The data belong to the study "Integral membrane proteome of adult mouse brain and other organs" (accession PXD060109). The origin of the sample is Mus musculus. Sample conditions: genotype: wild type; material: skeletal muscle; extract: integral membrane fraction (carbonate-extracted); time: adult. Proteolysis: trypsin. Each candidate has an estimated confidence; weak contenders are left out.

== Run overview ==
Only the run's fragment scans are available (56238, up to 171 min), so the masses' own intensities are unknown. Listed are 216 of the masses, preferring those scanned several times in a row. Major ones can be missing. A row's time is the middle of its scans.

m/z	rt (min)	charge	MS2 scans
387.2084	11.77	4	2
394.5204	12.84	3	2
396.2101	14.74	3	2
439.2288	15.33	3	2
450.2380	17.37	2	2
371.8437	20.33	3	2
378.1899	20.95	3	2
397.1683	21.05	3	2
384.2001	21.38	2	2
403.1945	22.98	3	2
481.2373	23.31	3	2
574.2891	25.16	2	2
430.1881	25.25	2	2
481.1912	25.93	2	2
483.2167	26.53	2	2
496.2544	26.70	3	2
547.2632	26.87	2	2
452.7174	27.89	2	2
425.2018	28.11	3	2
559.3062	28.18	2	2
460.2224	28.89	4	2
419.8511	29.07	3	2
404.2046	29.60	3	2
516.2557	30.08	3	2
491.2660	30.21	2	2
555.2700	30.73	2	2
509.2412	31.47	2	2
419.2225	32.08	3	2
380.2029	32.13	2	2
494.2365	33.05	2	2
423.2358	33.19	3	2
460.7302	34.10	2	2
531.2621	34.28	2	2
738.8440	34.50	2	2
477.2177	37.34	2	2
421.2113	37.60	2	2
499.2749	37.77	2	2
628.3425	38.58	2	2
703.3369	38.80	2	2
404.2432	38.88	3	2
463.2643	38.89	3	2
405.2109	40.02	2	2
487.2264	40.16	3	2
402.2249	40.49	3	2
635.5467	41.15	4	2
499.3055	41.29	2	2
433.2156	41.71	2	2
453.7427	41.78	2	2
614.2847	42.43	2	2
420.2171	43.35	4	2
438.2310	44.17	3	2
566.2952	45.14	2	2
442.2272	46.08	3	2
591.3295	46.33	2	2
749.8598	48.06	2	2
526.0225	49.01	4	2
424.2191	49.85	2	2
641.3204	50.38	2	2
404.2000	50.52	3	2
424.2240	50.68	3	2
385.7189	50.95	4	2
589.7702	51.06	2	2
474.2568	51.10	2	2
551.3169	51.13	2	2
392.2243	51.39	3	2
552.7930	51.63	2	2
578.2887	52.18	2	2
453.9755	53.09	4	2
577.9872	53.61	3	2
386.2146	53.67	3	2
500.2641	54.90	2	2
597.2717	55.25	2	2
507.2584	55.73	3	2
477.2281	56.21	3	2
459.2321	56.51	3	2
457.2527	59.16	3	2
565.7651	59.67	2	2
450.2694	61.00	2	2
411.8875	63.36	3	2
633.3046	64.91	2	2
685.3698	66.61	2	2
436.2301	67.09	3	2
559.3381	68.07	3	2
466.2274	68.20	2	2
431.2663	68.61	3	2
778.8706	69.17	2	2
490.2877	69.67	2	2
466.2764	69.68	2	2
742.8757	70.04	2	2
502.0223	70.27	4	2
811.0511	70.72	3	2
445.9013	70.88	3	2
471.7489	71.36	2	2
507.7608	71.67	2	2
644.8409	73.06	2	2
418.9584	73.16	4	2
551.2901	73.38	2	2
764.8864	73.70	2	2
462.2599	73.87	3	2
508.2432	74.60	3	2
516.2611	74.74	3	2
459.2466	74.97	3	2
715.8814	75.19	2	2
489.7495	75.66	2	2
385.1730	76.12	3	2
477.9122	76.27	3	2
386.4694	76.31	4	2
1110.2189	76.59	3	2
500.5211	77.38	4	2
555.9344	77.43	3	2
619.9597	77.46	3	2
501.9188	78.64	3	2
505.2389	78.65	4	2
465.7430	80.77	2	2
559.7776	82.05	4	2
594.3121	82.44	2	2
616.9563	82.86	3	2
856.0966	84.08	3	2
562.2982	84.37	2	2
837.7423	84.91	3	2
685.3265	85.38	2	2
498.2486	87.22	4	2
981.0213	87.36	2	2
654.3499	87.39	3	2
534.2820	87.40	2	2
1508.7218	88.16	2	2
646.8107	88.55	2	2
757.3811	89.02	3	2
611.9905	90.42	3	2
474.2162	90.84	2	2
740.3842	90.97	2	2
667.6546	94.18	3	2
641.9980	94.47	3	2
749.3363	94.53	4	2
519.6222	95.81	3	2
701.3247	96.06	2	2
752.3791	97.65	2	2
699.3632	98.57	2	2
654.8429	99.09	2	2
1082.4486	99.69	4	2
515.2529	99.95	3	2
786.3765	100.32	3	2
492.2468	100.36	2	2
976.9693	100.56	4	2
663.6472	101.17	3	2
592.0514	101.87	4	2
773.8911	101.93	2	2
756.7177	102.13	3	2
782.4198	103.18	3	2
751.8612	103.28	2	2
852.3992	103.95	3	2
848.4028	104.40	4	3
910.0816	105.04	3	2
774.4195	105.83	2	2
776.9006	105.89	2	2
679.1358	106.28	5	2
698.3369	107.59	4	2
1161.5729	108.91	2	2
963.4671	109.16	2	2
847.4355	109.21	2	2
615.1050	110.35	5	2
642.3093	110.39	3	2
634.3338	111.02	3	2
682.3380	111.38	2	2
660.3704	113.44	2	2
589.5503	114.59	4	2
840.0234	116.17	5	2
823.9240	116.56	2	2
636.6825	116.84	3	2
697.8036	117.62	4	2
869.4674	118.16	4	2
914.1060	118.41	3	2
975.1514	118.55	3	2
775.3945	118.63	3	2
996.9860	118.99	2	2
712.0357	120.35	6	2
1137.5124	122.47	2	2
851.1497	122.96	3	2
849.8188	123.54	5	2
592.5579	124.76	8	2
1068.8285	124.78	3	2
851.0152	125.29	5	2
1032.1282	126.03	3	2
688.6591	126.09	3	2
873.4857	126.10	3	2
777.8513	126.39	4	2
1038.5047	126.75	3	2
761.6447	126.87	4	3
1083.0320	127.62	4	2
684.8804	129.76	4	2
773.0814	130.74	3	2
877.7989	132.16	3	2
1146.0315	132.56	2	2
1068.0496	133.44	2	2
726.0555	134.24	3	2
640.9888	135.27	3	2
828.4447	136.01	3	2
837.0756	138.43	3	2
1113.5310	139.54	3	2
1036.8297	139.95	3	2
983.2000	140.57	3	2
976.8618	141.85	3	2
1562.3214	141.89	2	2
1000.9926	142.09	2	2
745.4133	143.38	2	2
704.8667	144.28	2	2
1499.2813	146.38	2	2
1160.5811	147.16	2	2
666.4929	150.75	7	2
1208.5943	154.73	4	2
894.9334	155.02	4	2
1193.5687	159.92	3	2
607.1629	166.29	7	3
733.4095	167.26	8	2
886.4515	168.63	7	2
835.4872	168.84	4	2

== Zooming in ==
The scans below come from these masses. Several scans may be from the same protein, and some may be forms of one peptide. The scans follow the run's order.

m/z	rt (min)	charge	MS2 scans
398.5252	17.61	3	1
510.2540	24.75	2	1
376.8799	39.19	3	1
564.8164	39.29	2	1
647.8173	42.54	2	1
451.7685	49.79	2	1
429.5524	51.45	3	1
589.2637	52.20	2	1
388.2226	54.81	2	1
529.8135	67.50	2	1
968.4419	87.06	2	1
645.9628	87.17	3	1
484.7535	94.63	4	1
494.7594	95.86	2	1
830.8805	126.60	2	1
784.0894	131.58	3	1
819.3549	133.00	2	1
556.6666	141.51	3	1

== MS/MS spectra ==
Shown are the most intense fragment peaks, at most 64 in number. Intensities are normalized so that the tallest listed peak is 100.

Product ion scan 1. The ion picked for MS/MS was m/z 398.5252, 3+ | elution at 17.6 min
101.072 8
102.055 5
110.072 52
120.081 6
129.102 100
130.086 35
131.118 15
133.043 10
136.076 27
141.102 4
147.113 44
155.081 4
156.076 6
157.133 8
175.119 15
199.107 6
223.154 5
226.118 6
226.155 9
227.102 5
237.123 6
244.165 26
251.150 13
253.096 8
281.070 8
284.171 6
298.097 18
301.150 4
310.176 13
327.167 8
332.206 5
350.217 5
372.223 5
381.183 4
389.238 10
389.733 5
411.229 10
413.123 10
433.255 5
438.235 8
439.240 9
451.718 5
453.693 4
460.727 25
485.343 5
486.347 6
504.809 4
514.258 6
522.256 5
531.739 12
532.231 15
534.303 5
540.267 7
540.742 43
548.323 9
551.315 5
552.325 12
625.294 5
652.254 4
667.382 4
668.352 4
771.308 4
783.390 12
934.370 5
Peak identities:
ion	m/z
Imm-E	102.055
Imm-H	110.072
y1-H2O	129.102
y1-NH3	130.086
Imm-C(cam)	133.043
Imm-Y	136.076
y1	147.113
int. C(cam)H	298.097
y2	310.176
int. C(cam)HD	413.123
y7-H2O++	451.718
y7++	460.727
y4-H2O	522.256
y8-H2O++	531.739
y8-NH3++	532.231
y4	540.267
y8++	540.742
y6	783.390
Candidate: LC(cam)HDKETYK 99%

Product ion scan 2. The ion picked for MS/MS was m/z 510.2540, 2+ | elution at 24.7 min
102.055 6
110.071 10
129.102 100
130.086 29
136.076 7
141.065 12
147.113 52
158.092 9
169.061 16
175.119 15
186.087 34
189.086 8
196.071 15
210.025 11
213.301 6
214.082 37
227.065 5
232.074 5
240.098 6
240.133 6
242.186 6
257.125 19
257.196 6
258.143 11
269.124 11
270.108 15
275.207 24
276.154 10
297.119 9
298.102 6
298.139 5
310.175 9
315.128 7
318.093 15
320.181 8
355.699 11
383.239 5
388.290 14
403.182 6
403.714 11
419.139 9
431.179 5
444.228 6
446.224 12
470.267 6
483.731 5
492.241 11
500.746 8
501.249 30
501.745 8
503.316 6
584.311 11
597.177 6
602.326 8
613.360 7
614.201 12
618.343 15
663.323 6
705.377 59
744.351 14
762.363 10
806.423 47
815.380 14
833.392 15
Peak identities:
ion	m/z
y1-H2O	129.102
y1-NH3	130.086
y1	147.113
a2	186.087
int. TS	189.086
b2-H2O	196.071
b2	214.082
int. IK	242.186
y2-H2O	257.196
y2	275.207
b3-H2O	297.119
b3-NH3	298.102
b3	315.128
int. SDD	318.093
y3	388.290
y7++	403.714
int. TSDD	419.139
int. SDDI	431.179
parent-H2O++	501.249
y4	503.316
b6-H2O	614.201
y5	618.343
y6	705.377
y7	806.423
Candidate: (fo)-NATSDDIKK 90%

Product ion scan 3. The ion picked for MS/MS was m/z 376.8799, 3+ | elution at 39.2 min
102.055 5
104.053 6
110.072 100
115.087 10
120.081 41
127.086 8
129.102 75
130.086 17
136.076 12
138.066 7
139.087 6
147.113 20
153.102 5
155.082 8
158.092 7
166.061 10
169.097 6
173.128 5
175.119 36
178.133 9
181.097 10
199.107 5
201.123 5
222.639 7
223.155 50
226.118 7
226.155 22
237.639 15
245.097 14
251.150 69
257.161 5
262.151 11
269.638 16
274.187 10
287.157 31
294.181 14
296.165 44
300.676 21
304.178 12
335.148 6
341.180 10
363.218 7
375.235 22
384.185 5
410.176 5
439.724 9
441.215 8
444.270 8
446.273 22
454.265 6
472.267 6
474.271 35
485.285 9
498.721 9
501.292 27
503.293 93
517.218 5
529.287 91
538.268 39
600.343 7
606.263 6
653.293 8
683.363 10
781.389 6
Peak identities:
ion	m/z
Imm-F	120.081
y1-NH3	158.092
y1	175.119
int. PAG	226.118
y2-NH3	257.161
y2	274.187
y6++	300.676
b2	304.178
y3	375.235
a4	444.270
y4	446.273
b4	472.267
y5-H2O	485.285
a5	501.292
y5	503.293
b5	529.287
y6	600.343
b7	683.363
Candidate: FRPAGPGATVR 99%
Another precursor seems to contribute: HLPKDPM(ox)FK, 3+, precursor 376.87. Ions: y1 147.113, b2 251.150, y2 294.181, y3 441.215, y4 538.268, y5 653.293, y6 781.389

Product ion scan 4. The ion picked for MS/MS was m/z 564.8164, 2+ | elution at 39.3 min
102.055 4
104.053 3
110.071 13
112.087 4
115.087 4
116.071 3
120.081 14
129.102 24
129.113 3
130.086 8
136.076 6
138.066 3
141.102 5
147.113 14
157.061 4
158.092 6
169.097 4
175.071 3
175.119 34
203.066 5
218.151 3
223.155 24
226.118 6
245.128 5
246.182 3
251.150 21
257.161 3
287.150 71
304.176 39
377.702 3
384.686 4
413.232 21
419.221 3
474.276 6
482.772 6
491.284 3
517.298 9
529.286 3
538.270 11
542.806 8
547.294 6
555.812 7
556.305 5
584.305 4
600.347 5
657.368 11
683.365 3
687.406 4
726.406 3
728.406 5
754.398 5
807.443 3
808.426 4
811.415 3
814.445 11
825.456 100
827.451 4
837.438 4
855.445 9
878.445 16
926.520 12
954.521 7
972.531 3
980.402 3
Same neutral mass as scan 3, in a different charge state and at about the same time. The peaks in common include that scan's b2, b5, b7, y1 and y6.
Peak identities:
ion	m/z
Imm-R-NH3	112.087
Imm-F	120.081
Imm-R	129.113
int. PA-CO	141.102
y1-NH3	158.092
int. PA	169.097
y1	175.119
int. PAG	226.118
y2-NH3	257.161
b2-NH3	287.150
b2	304.176
b8++	377.702
y9++	413.232
b9-H2O++	419.221
y10-NH3++	482.772
y10++	491.284
b5	529.286
parent-H2O++	555.812
parent-NH3++	556.305
y6	600.347
y7	657.368
b7	683.365
a8	726.406
y8	728.406
b8	754.398
y9-H2O	807.443
y9-NH3	808.426
y9	825.456
a9	827.451
b9-H2O	837.438
b9	855.445
a10	926.520
b10	954.521
Candidate: FRPAGPGATVR 99%

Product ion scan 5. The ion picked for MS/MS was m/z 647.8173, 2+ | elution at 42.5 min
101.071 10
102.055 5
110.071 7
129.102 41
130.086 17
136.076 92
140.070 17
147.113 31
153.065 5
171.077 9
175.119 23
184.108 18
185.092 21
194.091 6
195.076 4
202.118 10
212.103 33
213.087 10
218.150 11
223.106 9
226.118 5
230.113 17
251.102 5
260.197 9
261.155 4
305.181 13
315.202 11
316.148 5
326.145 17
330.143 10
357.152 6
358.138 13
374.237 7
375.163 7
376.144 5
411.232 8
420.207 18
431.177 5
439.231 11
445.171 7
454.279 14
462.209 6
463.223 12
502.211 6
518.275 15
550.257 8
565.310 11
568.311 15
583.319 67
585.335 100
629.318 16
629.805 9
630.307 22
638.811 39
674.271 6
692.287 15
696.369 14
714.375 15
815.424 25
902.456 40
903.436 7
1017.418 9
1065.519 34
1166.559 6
Peak identities:
ion	m/z
a1	101.071
Imm-E	102.055
y1-H2O	129.102
y1-NH3	130.086
Imm-Y	136.076
y1	147.113
a2	202.118
b2-H2O	212.103
b2-NH3	213.087
int. YS-CO	223.106
b2	230.113
int. YS	251.102
y2	260.197
int. PNN	326.145
y3	374.237
b3-H2O	375.163
int. PNNL	439.231
y5-NH3	568.311
y5	585.335
parent-H2O++	638.811
b6-H2O	692.287
y6-H2O	696.369
y6	714.375
y7	815.424
y8	902.456
b9-H2O	1017.418
y9	1065.519
y10	1166.559
Candidate: QTYSTEPNNLK 99%

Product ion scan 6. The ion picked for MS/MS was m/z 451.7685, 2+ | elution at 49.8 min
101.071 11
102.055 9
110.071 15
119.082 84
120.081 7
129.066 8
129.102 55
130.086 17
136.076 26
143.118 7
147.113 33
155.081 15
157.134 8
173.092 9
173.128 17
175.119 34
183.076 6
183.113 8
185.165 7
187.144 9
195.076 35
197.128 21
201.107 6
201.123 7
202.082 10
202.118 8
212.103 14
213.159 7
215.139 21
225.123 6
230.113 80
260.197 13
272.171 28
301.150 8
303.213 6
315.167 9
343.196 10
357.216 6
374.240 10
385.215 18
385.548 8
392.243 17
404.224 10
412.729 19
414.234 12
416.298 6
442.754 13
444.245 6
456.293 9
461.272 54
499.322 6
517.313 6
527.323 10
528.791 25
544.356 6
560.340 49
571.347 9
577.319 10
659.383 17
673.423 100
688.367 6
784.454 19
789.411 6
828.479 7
Peak identities:
ion	m/z
Imm-Q	101.071
y1-H2O	129.102
y1-NH3	130.086
y1	147.113
a2	202.118
b2-H2O	212.103
b2	230.113
y2	260.197
int. VSN	301.150
int. SNL	315.167
b3	343.196
y3-NH3	357.216
y3	374.240
y7-H2O++	392.243
int. LVSN	414.234
y4-NH3	444.245
y4	461.272
y5	560.340
y6	673.423
y7-NH3	784.454
Candidate: TQLVSNLK 99%

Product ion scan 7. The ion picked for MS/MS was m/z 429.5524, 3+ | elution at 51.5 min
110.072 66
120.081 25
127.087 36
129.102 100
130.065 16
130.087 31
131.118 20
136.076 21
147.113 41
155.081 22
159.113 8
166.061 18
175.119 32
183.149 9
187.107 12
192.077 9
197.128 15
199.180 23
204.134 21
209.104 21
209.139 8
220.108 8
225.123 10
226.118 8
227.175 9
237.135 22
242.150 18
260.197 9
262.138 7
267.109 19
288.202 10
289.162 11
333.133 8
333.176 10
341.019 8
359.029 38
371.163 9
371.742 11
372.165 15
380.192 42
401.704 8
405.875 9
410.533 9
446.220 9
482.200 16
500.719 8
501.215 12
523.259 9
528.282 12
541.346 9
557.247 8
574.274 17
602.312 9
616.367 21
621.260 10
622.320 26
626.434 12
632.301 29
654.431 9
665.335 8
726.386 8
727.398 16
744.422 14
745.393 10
Peak identities:
ion	m/z
Imm-H	110.072
Imm-F	120.081
y1-H2O	129.102
y1-NH3	130.087
Imm-Y	136.076
y1	147.113
b2	209.104
y5++	333.176
b3	372.165
b6++	380.192
y6++	401.704
y9+++	405.875
y4	528.282
b5	622.320
y5	665.335
Candidate: AHYLHHFSFK 99%

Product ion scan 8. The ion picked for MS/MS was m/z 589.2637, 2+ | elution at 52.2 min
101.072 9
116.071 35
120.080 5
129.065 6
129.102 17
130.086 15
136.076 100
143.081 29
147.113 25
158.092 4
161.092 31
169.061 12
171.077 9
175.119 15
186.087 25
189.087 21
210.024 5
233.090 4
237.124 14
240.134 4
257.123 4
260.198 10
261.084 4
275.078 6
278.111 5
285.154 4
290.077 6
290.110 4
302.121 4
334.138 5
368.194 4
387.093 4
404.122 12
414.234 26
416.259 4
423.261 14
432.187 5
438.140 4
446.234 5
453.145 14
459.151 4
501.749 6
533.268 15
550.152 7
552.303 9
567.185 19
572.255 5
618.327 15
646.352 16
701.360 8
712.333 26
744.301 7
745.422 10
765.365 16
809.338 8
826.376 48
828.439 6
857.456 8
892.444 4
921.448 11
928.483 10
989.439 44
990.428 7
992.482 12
Peak identities:
ion	m/z
y1-H2O	129.102
y1-NH3	130.086
Imm-Y	136.076
y1	147.113
a2	161.092
b2-H2O	171.077
b2	189.087
y2	260.198
int. YN	278.111
b3-H2O	334.138
int. NC(cam)E	404.122
y3	423.261
int. C(cam)EY	453.145
y4	552.303
int. YNC(cam)E	567.185
y5	712.333
y6	826.376
y7	989.439
Candidate: STYNC(cam)EYIK 99%
Another precursor seems to contribute: VGQM(ox)VISGVDR, 2+, precursor 588.81. Ions: y1 175.119, b3 285.154, y4 446.234, y5 533.268, y6 646.352, y7 745.422

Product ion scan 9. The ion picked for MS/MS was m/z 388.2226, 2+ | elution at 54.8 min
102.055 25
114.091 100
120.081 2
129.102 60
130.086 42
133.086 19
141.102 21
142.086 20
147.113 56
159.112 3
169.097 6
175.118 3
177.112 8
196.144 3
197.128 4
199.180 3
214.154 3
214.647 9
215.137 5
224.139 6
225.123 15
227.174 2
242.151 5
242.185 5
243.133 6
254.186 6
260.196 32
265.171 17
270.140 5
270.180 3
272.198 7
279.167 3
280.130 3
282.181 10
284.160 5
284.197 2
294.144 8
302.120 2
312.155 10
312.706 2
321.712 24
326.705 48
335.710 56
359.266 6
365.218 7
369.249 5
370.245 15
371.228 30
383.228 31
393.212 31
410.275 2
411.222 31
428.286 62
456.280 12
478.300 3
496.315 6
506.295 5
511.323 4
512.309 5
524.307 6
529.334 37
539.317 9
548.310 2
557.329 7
Peak identities:
ion	m/z
y1-H2O	129.102
y1-NH3	130.086
y1	147.113
b3	284.160
y2	294.144
b4-H2O	365.218
b4	383.228
y3	393.212
y4-CH4SO	428.286
Candidate: (fo)-GVVVVM(ox)K 85%

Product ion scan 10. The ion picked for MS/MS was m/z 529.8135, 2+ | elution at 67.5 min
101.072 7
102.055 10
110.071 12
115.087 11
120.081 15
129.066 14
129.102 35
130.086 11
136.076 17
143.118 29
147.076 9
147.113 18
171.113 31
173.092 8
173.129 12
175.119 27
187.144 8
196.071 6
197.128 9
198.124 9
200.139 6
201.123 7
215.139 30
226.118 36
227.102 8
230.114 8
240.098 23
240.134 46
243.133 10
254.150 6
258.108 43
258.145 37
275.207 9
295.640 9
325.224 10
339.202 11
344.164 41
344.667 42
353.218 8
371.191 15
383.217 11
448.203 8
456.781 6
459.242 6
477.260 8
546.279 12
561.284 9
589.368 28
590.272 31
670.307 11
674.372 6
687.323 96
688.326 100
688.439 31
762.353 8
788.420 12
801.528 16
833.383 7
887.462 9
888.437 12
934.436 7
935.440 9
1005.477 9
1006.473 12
Peak identities:
ion	m/z
Imm-Q	101.072
a1	102.055
y1-H2O	129.102
y1-NH3	130.086
y1	147.113
a2	230.114
b2-H2O	240.098
b2	258.108
y2	275.207
b3	371.191
y8-NH3++	456.781
y5	589.368
y6	688.439
y7	801.528
Candidate: (fo)-TQLVSNLKK 80%; alternatively T(fo)QLVSNLKK 5%

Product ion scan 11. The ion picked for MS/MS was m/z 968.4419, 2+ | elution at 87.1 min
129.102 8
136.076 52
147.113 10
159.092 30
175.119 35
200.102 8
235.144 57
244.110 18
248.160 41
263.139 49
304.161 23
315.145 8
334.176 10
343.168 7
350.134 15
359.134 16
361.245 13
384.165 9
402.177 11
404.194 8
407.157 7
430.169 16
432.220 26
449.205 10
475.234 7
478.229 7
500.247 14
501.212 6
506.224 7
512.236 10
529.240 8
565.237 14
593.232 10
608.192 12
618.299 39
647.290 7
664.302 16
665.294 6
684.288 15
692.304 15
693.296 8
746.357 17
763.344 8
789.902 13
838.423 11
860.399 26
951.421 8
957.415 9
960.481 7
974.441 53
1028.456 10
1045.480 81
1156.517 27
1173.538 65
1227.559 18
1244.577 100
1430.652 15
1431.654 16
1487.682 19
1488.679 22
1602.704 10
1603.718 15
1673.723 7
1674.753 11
Peak identities:
ion	m/z
Imm-Y	136.076
Imm-W	159.092
y1	175.119
int. AQ	200.102
a2	235.144
int. GW	244.110
b2	263.139
y2	304.161
int. QW	315.145
b3	334.176
int. YAD	350.134
int. DGW	359.134
int. YADG	407.157
int. ADGW	430.169
y3	432.220
b4	449.205
a5	478.229
b5	506.224
y4	618.299
b6	692.304
y5	746.357
b7	763.344
y6	860.399
y7-NH3	957.415
y7	974.441
y8-NH3	1028.456
y8	1045.480
y9-NH3	1156.517
y9	1173.538
y10-NH3	1227.559
y10	1244.577
y11	1430.652
y11 M+1	1431.654
y12	1487.682
y12 M+1	1488.679
y13	1602.704
y13 M+1	1603.718
Candidate: VYADGWAQANNQWQER 99%

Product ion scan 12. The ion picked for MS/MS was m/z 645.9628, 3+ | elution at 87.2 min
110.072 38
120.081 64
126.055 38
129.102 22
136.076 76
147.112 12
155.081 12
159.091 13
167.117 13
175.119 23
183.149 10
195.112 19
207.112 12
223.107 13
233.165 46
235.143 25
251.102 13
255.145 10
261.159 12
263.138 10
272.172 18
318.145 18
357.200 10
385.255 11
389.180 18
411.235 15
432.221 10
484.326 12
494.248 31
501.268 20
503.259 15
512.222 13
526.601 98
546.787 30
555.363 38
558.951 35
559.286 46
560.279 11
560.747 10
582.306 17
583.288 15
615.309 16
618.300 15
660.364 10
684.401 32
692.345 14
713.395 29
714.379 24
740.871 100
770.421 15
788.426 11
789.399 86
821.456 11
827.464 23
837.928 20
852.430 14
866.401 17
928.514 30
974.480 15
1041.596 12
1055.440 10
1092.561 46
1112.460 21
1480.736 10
Same neutral mass as scan 11, at another charge and at about the same time. Shared peaks include that scan's b2, y1, y3 and y4.
Peak identities:
ion	m/z
Imm-Y	136.076
Imm-W	159.091
y1	175.119
a2	235.143
b2	263.138
y3	432.221
y4	618.300
Candidate: VYADGWAQANNQWQER 90%

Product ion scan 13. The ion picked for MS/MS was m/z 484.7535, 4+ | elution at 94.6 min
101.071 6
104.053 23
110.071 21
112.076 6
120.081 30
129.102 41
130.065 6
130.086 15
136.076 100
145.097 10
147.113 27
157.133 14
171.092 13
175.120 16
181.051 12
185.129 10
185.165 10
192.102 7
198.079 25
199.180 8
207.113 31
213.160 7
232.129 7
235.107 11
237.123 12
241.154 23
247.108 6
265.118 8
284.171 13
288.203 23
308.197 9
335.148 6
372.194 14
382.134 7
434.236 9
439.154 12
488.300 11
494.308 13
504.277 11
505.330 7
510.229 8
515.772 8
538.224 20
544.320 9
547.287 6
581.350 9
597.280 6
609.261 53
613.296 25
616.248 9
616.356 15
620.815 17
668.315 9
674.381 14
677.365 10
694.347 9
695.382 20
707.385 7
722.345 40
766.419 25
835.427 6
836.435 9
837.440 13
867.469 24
Peak identities:
ion	m/z
Imm-H	110.071
y1-H2O	129.102
y1-NH3	130.086
Imm-Y	136.076
y1	147.113
int. AL-CO	157.133
int. AL	185.129
int. AY-CO	207.113
int. AY	235.107
int. YT-CO	237.123
int. YT-H2O	247.108
int. YT	265.118
y2	284.171
b3	382.134
y8++	434.236
b4	439.154
y4	494.308
a5	510.229
y9++	515.772
b5	538.224
b6	609.261
y6-H2O	677.365
a7	694.347
y6	695.382
b7	722.345
y7	766.419
b8	835.427
y8	867.469
Candidate: DEHGVALLAYTANSPLHK 99%

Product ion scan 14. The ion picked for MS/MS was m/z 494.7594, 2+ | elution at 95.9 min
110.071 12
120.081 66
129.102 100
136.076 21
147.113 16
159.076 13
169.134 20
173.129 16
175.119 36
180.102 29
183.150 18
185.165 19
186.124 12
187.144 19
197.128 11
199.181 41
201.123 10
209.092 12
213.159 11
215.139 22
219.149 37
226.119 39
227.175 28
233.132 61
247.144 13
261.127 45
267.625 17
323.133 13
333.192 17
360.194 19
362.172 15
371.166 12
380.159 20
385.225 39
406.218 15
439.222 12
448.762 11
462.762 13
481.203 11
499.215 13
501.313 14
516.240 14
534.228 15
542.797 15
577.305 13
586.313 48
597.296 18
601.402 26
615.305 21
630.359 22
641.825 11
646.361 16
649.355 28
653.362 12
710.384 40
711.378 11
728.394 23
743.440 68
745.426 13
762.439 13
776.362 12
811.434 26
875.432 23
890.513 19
Peak identities: none made
Candidate: unknown

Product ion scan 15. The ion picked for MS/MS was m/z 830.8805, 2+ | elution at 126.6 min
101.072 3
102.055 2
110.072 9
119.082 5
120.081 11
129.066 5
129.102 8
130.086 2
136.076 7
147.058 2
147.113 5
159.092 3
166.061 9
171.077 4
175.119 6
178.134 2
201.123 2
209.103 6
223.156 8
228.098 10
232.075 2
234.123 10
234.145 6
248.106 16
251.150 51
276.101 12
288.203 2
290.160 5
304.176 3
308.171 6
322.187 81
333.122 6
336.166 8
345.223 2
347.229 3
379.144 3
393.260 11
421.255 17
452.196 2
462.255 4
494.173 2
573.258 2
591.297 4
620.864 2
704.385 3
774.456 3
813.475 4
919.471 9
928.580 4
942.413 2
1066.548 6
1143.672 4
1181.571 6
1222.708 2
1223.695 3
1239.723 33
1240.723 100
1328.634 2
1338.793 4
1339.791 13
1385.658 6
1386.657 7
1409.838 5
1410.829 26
Peak identities:
ion	m/z
Imm-E	102.055
Imm-F	120.081
y1-H2O	129.102
y1-NH3	130.086
y1	147.113
y2	234.145
a2	248.106
b2	276.101
b3	333.122
y3	347.229
y4	462.255
y5	591.297
y6	704.385
y9	919.471
y10	1066.548
y11	1181.571
y12	1328.634
y13	1385.658
y13 M+1	1386.657
Candidate: TC(pam)GFDFSGALEDISK 75%

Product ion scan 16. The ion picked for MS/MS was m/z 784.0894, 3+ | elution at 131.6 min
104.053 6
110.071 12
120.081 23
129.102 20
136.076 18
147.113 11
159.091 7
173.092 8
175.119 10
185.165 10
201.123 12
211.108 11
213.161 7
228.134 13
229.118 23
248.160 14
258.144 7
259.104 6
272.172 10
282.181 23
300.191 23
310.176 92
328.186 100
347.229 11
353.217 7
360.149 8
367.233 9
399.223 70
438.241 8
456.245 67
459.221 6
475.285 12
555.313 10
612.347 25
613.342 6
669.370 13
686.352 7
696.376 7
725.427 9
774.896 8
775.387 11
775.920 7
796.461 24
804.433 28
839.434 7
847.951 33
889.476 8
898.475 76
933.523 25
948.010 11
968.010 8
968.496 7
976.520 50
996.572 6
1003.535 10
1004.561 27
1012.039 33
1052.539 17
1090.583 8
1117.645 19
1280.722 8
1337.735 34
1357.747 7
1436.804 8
Peak identities:
ion	m/z
Imm-H	110.071
y1-H2O	129.102
Imm-Y	136.076
y1	147.113
a2	201.123
b2-H2O	211.108
int. QV	228.134
b2	229.118
y2	248.160
int. SVA	258.144
int. SGN	259.104
a3	300.191
b3-H2O	310.176
b3	328.186
y3	347.229
int. TSGN	360.149
b4	399.223
b5	456.245
y4	475.285
b6	555.313
y5	612.347
y12++	669.370
y6	725.427
y14++	775.920
y7	796.461
y15++	804.433
y16-NH3++	839.434
y16++	847.951
y17-H2O++	889.476
y17++	898.475
y8	933.523
y18++	948.010
y19-NH3++	968.010
y19++	976.520
y9	1004.561
y20++	1012.039
b12-H2O	1052.539
y10	1117.645
y12	1337.735
y13	1436.804
Candidate: (fo)-ISVAGVTSGNVGYLAHAIHQVTK 90%

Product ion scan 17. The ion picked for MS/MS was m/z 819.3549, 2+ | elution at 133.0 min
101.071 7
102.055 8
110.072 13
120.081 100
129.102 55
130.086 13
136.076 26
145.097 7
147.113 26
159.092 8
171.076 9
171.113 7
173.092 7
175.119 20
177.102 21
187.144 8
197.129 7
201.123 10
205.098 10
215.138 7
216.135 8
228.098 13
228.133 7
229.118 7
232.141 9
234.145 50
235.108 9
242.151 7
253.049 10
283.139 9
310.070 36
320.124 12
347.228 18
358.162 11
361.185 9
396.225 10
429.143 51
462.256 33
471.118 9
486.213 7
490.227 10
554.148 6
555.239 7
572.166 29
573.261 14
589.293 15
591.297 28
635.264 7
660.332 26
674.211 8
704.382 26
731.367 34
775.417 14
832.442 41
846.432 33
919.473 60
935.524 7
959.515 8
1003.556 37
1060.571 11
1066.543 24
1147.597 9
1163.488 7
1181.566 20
Peak identities:
ion	m/z
Imm-E	102.055
Imm-F	120.081
y1-H2O	129.102
y1-NH3	130.086
y1	147.113
int. GF-CO	177.102
int. IS	201.123
int. GF	205.098
y2-H2O	216.135
int. DI	229.118
y2	234.145
int. FS	235.108
int. GAL	242.151
b2	253.049
b3	310.070
int. GFD	320.124
y3	347.228
int. LED	358.162
y4	462.256
int. C(triox)GFD	471.118
b5	572.166
y5	591.297
y6	704.382
y7	775.417
y8	832.442
y9	919.473
y10	1066.543
y11	1181.566
Candidate: TC(triox)GFDFSGALEDISK 90%

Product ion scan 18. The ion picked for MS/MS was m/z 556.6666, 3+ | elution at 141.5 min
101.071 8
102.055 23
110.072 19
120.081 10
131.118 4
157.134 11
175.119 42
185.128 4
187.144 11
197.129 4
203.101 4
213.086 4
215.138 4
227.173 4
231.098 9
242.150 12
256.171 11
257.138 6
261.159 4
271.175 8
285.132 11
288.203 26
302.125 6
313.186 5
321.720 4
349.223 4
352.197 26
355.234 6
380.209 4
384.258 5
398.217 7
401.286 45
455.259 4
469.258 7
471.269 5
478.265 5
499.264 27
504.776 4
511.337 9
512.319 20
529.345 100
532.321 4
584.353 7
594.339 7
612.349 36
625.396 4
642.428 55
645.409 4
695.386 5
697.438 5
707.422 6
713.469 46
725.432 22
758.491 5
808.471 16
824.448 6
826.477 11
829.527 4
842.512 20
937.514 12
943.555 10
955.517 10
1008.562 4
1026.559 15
Peak identities:
ion	m/z
Imm-Q	101.071
Imm-E	102.055
Imm-H	110.072
Imm-F	120.081
int. AL-CO	157.134
y1	175.119
int. AL	185.128
a2	187.144
b2-H2O	197.129
int. TE-CO	203.101
int. TE-H2O	213.086
b2	215.138
int. LL	227.173
int. TE	231.098
int. LQ	242.150
int. HF-CO	257.138
int. FL	261.159
y2-NH3	271.175
int. HF	285.132
y2	288.203
int. ALQ	313.186
y5++	321.720
b3	352.197
int. LQL	355.234
y3-NH3	384.258
int. LHF	398.217
y3	401.286
b8-H2O++	469.258
a4	471.269
b8++	478.265
b4	499.264
b9-H2O++	504.776
y4-H2O	511.337
y4-NH3	512.319
y4	529.345
a5	584.353
b5-H2O	594.339
b5	612.349
y5-NH3	625.396
y5	642.428
a6	697.438
b6-H2O	707.422
y6	713.469
b6	725.432
b7-H2O	808.471
b7	826.477
y7	842.512
b8-H2O	937.514
y8	943.555
b8	955.517
b9	1026.559
Candidate: TLHFLLTEALQLLR 99%

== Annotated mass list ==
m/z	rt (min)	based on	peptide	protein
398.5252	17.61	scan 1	LC(cam)HDKETYK	Itm2b
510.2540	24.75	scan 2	(fo)-NATSDDIKK	Dnajc5
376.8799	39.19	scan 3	FRPAGPGATVR	Art1
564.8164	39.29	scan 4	FRPAGPGATVR	Art1
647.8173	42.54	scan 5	QTYSTEPNNLK	Rpl28
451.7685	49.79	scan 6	TQLVSNLK	Got2
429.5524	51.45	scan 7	AHYLHHFSFK	Art1
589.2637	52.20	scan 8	STYNC(cam)EYIK	Art1
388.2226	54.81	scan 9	(fo)-GVVVVM(ox)K	Rpl28
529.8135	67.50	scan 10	(fo)-TQLVSNLKK (site uncertain)	Got2
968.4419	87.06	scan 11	VYADGWAQANNQWQER	Art1
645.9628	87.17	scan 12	VYADGWAQANNQWQER	Art1
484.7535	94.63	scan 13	DEHGVALLAYTANSPLHK	Art1
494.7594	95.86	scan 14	not assigned	-
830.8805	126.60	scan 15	TC(pam)GFDFSGALEDISK (uncertain)	Got2, if the peptide is right
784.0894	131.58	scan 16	(fo)-ISVAGVTSGNVGYLAHAIHQVTK	Got2
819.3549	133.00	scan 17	TC(triox)GFDFSGALEDISK	Got2
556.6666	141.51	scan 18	TLHFLLTEALQLLR	Art1

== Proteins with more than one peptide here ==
- Scans 3, 4, 7, 8, 11, 12, 13 and 18: 6 peptides of GPI-linked NAD(P)(+)--arginine ADP-ribosyltransferase 1 (Art1, Q60935). These scans cover residues 74-89, 108-125, 139-162, 181-191 and 268-276 of its 325 residues.
- Scans 5 and 9: 2 peptides of Large ribosomal subunit protein eL28 (Rpl28, P41105). These scans cover residues 23-33 and 59-65 of its 137 residues.
- Scans 6, 10, 16 and 17: 4 peptides of Aspartate aminotransferase, mitochondrial (Got2, P05202). These scans cover residues 186-200, 356-364 and 408-430 of its 430 residues. Scan 15 may belong here too.